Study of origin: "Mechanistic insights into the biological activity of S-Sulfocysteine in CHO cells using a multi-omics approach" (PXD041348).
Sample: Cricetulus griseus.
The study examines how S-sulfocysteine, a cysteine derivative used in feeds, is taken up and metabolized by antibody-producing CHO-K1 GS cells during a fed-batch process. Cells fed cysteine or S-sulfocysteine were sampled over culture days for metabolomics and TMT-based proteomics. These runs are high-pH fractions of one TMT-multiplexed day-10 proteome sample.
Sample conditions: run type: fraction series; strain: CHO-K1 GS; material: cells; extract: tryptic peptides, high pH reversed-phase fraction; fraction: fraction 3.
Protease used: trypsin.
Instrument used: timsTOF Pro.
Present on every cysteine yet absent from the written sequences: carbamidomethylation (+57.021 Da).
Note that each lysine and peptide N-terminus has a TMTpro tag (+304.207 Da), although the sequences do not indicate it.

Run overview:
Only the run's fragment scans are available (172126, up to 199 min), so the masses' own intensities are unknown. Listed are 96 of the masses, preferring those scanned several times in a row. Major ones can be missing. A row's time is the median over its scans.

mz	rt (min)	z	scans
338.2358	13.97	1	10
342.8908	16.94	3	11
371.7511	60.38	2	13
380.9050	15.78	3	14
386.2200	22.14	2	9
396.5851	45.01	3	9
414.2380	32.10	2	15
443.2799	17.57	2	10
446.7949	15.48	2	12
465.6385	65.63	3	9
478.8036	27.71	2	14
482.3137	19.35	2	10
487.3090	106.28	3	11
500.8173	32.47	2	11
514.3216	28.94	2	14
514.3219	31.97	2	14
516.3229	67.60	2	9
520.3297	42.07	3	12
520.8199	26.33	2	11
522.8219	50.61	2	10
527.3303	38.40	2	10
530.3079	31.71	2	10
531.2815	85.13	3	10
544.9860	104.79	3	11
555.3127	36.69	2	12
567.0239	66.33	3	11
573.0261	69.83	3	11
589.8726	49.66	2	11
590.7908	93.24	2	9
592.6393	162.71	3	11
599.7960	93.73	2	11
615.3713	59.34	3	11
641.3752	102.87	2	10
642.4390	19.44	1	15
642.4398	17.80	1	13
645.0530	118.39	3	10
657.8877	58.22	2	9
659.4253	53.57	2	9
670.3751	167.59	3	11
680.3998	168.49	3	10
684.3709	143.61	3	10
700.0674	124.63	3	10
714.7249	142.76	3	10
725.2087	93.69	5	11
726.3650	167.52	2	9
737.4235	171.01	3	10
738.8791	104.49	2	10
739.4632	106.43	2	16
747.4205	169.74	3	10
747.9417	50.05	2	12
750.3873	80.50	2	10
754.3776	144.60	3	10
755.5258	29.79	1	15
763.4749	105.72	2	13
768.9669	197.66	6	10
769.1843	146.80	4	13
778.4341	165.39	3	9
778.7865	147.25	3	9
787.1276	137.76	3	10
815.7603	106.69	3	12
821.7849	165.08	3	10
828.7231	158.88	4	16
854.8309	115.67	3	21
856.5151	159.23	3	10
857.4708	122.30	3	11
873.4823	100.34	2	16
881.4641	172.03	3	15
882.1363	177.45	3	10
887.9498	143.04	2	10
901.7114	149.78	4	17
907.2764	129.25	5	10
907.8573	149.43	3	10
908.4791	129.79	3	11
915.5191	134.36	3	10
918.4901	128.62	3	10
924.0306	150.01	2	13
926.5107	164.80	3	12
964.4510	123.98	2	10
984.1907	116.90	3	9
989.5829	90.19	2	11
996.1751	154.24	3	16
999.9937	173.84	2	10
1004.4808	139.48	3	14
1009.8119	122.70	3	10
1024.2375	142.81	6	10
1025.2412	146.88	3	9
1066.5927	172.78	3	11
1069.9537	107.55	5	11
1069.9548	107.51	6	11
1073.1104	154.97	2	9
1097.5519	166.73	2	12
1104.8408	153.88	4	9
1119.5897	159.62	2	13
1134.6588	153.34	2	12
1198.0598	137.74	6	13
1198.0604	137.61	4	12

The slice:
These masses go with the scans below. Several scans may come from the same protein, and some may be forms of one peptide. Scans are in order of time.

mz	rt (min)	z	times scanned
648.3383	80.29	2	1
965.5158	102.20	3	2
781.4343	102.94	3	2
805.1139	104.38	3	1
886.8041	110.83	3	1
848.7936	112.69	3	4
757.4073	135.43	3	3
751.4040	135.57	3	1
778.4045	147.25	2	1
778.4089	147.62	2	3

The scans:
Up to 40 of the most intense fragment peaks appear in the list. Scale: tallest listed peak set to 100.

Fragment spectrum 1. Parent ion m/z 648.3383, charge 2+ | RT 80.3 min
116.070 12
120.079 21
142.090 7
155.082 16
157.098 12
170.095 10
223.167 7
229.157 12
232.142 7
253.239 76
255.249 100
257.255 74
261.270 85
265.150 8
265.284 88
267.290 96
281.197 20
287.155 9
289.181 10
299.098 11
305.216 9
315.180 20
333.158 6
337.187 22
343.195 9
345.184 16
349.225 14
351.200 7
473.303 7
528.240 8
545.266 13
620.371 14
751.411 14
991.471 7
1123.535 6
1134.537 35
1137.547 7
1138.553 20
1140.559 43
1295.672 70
Rank 1: PAFMPSEGR
Posterior probability: 0.70
Other candidates: none close
Ions assigned:
mz,ion
1295.672,parent+
120.079,imm(F)
751.411,b4+
620.371,b3+
545.266,y5+
305.216,cleaved tag
528.240,y5-NH3+
473.303,b2+
232.142,y2+

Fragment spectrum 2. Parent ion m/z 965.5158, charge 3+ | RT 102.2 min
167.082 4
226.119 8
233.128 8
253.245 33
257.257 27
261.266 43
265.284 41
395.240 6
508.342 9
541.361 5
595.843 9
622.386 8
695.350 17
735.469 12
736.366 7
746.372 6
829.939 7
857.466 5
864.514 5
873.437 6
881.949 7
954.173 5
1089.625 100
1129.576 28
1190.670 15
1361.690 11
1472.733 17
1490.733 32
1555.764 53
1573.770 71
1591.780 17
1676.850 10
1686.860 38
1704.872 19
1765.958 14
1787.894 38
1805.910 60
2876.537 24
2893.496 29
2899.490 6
Rank 1: HVNMAGTNPYTTITPQEINGK
Posterior probability: 0.99
Other candidates: none close
Ions assigned:
mz,ion
1089.625,y7+
1573.770,b12-H2O+
1805.910,b14+
1686.860,b13-H2O+
1787.894,b14-H2O+
1490.733,b11+
1129.576,b8+
1704.872,b13+
1591.780,b12+
695.350,b10++
1472.733,b11-H2O+
1190.670,y8+
1765.958,y13+
735.469,y4+
508.342,y2+
595.843,y8++
226.119,int PQ
622.386,y3+
857.466,b5+
864.514,y5+

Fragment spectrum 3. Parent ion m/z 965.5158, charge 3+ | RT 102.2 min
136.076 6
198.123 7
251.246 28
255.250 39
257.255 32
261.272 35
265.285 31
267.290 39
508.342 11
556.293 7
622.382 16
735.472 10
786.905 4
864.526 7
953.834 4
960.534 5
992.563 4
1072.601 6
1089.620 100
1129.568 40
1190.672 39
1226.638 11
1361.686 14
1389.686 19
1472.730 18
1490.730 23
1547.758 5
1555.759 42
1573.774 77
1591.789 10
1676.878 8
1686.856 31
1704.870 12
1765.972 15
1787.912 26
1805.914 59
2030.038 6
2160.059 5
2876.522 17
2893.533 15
The same precursor as scan 2 and at about the same time. Recurring here: that scan's b14+, y2+, y3+, y4+, y5+, y7+, y8+ and y13+.
Rank 1: HVNMAGTNPYTTITPQEINGK
Posterior probability: 0.99
Other candidates: none close
Ions assigned:
mz,ion
1089.620,y7+
1573.774,b12-H2O+
1805.914,b14+
1129.568,b8+
1190.672,y8+
1686.856,b13-H2O+
1787.912,b14-H2O+
1490.730,b11+
1389.686,b10+
1472.730,b11-H2O+
622.382,y3+
1765.972,y13+
1361.686,a10+
1704.870,b13+
1226.638,b9+
508.342,y2+
735.472,y4+
1591.789,b12+
1676.878,a13+
556.293,b8-H2O++
864.526,y5+
136.076,imm(Y)
1072.601,y7-NH3+
2160.059,b17+
992.563,y6+

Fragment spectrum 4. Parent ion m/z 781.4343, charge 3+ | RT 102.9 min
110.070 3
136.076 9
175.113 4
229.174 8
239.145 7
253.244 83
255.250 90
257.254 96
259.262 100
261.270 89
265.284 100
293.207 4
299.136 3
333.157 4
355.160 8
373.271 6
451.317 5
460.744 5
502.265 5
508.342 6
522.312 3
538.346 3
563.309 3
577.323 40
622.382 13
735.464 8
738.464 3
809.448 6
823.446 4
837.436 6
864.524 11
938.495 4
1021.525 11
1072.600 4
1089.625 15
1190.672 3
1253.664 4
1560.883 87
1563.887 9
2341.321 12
Against scan 2, the neutral mass is about 552.24 Da lighter. The peaks in common include that scan's y2+, y3+, y4+, y5+, y7+ and y8+. Shifted by that mass: scan 2's b8+ to 577.323 (b3+ here), b11+ to 938.495 (b6+ here), b14+ to 1253.664 (b9+ here).
Rank 1: GTNPYTTITPQEINGK
Posterior probability: 0.99
Other candidates: none close
Ions assigned:
mz,ion
577.323,b3+
1089.625,y7+
622.382,y3+
1021.525,b7-H2O+
864.524,y5+
136.076,imm(Y)
735.464,y4+
809.448,a5+
837.436,b5+
508.342,y2+
451.317,y1+
1253.664,b9+
1072.600,y7-NH3+
938.495,b6+
1190.672,y8+

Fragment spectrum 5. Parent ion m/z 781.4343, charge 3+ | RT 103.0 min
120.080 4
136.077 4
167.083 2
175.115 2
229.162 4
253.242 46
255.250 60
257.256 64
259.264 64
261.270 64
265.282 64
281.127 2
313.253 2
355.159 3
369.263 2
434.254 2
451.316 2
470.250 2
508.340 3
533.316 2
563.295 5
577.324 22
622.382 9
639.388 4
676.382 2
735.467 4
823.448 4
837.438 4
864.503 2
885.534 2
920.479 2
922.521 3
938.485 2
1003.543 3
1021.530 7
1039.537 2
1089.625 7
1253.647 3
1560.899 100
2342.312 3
Same precursor as scan 4 and at about the same time. Shared peaks include that scan's b5+, b6+, b9+, y1+, y2+, y3+, y4+ and y7+.
Rank 1: GTNPYTTITPQEINGK
Posterior probability: 0.90
Other candidates: none close
Ions assigned:
mz,ion
577.324,b3+
622.382,y3+
1089.625,y7+
1021.530,b7-H2O+
735.467,y4+
837.438,b5+
136.077,imm(Y)
508.340,y2+
1253.647,b9+
920.479,b6-H2O+
1039.537,b7+
938.485,b6+
864.503,y5+
451.316,y1+

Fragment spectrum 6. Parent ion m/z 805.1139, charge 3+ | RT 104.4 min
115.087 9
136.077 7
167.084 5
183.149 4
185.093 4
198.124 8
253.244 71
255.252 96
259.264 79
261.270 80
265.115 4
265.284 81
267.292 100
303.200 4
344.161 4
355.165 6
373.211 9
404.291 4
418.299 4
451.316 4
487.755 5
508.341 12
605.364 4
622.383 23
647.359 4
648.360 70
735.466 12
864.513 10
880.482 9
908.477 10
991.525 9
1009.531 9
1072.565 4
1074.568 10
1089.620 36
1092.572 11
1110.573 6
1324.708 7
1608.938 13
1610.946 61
Compared with scan 4, the neutral mass is about 71.04 Da heavier. The peaks in common include scan 4's y1+, y2+, y3+, y4+, y5+ and y7+. Shifted by that mass: that scan's b3+ to 648.360 (b4+ here), b5+ to 908.477 (b6+ here), b6+ to 1009.531 (b7+ here), b9+ to 1324.708 (b10+ here).
Rank 1: AGTNPYTTITPQEINGK
Posterior probability: 0.99
Other candidates: none close
Ions assigned:
mz,ion
648.360,b4+
1089.620,y7+
622.383,y3+
508.341,y2+
735.466,y4+
1092.572,b8-H2O+
908.477,b6+
864.513,y5+
880.482,a6+
1009.531,b7+
1324.708,b10+
136.077,imm(Y)
1110.573,b8+
451.316,y1+

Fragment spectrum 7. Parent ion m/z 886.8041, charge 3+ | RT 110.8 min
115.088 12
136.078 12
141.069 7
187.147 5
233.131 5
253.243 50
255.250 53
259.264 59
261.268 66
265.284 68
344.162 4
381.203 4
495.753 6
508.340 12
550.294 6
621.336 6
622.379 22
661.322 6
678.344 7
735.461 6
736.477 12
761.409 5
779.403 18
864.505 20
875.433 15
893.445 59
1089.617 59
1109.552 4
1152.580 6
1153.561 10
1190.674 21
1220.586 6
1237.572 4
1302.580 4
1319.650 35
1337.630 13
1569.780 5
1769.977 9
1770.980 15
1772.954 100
Against scan 2, the neutral mass is about 236.14 Da lighter. Recurring here: scan 2's y2+, y3+, y4+, y5+, y7+ and y8+. Moved by the same mass: that scan's b5+ to 621.336 (b3+ here), b8+ to 893.445 (b6+ here), b14+ to 1569.780 (b12+ here).
Rank 1: NMAGTNPYTTITPQEINGK
Posterior probability: 0.99
Other candidates: none close
Ions assigned:
mz,ion
893.445,b6+
1089.617,y7+
622.379,y3+
1190.674,y8+
864.505,y5+
779.403,b5+
875.433,b6-H2O+
1337.630,b10-H2O+
136.078,imm(Y)
508.340,y2+
1153.561,b8+
678.344,b4+
735.461,y4+
550.294,b2+
621.336,b3+
661.322,b4-NH3+
1569.780,b12+
1237.572,b9-NH3+

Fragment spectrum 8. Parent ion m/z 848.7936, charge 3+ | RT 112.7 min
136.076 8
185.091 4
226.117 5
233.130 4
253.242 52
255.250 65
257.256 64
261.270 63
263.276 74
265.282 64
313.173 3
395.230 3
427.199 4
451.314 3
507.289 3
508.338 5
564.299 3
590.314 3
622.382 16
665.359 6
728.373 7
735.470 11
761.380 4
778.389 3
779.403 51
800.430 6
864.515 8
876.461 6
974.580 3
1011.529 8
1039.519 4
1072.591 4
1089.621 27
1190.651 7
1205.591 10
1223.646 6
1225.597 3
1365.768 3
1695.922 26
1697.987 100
Compared with scan 7, the neutral mass is about 114.03 Da lighter. The peaks in common include that scan's y2+, y3+, y4+, y5+, y7+ and y8+. Shifted by that mass: scan 7's b5+ to 665.359 (b4+ here), b6+ to 779.403 (b5+ here), b8+ to 1039.519 (b7+ here).
Rank 1: MAGTNPYTTITPQEINGK
Posterior probability: 0.99
Other candidates: none close
Ions assigned:
mz,ion
779.403,b5+
1089.621,y7+
622.382,y3+
735.470,y4+
1011.529,a7+
864.515,y5+
136.076,imm(Y)
1190.651,y8+
665.359,b4+
876.461,b6+
508.338,y2+
1072.591,y7-NH3+
1039.519,b7+
761.380,b5-H2O+
451.314,y1+
507.289,b2+

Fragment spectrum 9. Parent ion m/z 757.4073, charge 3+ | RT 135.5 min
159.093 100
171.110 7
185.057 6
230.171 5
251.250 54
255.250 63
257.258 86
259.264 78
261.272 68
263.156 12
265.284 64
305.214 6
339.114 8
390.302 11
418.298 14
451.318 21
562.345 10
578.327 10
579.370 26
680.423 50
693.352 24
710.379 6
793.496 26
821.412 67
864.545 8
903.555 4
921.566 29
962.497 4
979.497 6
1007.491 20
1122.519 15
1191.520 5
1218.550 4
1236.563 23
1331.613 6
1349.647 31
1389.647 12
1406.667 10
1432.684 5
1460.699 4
Rank 1: ICDQWDNLGALTQK
Posterior probability: 0.99
Other candidates: none close
Ions assigned:
mz,ion
159.093,imm(W)
821.412,b4+
680.423,y3+
1349.647,b8+
921.566,y6+
693.352,b3+
1236.563,b7+
451.318,y1+
1007.491,b5+
1122.519,b6+
418.298,b1+
1389.647,b9-NH3+
390.302,a1+
578.327,b2+
562.345,y2-NH3+
1406.667,b9+
864.545,y5+
979.497,a5+
305.214,cleaved tag
1218.550,b7-H2O+
903.555,y6-H2O+

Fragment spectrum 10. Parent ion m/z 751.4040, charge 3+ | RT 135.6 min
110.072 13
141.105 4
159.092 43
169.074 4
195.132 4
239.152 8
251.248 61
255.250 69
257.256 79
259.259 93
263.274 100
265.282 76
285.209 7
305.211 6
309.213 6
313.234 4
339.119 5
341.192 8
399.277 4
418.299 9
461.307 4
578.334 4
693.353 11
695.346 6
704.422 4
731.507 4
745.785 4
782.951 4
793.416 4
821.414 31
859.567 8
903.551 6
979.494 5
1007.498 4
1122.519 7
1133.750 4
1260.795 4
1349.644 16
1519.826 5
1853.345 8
Compared with scan 9, this peptide measures about 18.01 Da lighter. Shared peaks include that scan's b1+, b2+, b3+, b4+, b5+, b6+ and b8+. Moved by the same mass: scan 9's y6+ to 903.551.
Rank 1: ICDQWDNLGALT[Dehydrated]QK
Posterior probability: 0.70
Other candidates: none close
Ions assigned:
mz,ion
159.092,imm(W)
821.414,b4+
1349.644,b8+
693.353,b3+
418.299,b1+
1122.519,b6+
903.551,y6+
979.494,a5+
1007.498,b5+
578.334,b2+
793.416,a4+

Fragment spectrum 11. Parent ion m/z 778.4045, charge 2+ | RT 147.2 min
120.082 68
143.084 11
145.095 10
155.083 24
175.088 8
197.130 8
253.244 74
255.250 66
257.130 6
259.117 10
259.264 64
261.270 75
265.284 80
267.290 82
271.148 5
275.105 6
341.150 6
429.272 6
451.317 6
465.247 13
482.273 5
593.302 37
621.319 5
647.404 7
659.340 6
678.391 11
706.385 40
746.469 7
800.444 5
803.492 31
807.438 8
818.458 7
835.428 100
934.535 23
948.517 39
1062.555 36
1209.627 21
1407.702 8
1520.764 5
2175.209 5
Rank 1: CQLEINFNTL
Posterior probability: 0.99
Other candidates: none close
Ions assigned:
mz,ion
835.428,b4+
120.082,imm(F)
706.385,b3+
948.517,b5+
593.302,b2+
1062.555,b6+
1209.627,b7+
465.247,b1+
678.391,a3+
807.438,a4+
1407.702,b9-NH3+

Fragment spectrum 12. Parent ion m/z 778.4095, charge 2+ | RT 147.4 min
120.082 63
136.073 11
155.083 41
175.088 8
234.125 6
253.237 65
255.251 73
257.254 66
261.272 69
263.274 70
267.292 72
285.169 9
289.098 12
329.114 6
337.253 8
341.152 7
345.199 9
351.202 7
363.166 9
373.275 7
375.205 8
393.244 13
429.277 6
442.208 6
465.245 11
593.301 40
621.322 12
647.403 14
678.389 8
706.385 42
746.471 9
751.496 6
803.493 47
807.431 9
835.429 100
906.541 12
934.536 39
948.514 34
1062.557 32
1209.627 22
The same precursor as scan 11 and at about the same time. Recurring here: scan 11's b1+, b2+, b3+, b4+, b5+, b6+ and b7+.
Rank 1: CQLEINFNTL
Posterior probability: 0.99
Other candidates: none close
Ions assigned:
mz,ion
835.429,b4+
120.082,imm(F)
706.385,b3+
593.301,b2+
948.514,b5+
1062.557,b6+
1209.627,b7+
465.245,b1+
363.166,int FNT
807.431,a4+
375.205,int INF
678.389,a3+

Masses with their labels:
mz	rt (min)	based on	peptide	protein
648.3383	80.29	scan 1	PAFMPSEGR (uncertain)	Actn1, if the peptide is right
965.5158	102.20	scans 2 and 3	HVNMAGTNPYTTITPQEINGK	Actn1
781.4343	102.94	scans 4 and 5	GTNPYTTITPQEINGK	Actn1
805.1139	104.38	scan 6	AGTNPYTTITPQEINGK	Actn1
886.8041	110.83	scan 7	NMAGTNPYTTITPQEINGK	Actn1
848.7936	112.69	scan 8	MAGTNPYTTITPQEINGK	Actn1
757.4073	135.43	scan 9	ICDQWDNLGALTQK	Actn1
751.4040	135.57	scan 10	ICDQWDNLGALT[Dehydrated]QK (uncertain)	Actn1, if the peptide is right
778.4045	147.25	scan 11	CQLEINFNTL	Actn1
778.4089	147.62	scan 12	CQLEINFNTL	Actn1

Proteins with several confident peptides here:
- Scans 2, 3, 4, 5, 6, 7, 8, 9, 11 and 12: 7 peptides of Actinin, alpha 1 (Actn1, A0A8C2M8H1). These scans cover residues 332-341, 479-492 and 583-603 of its 914 residues. Scans 1 and 10 may belong here too.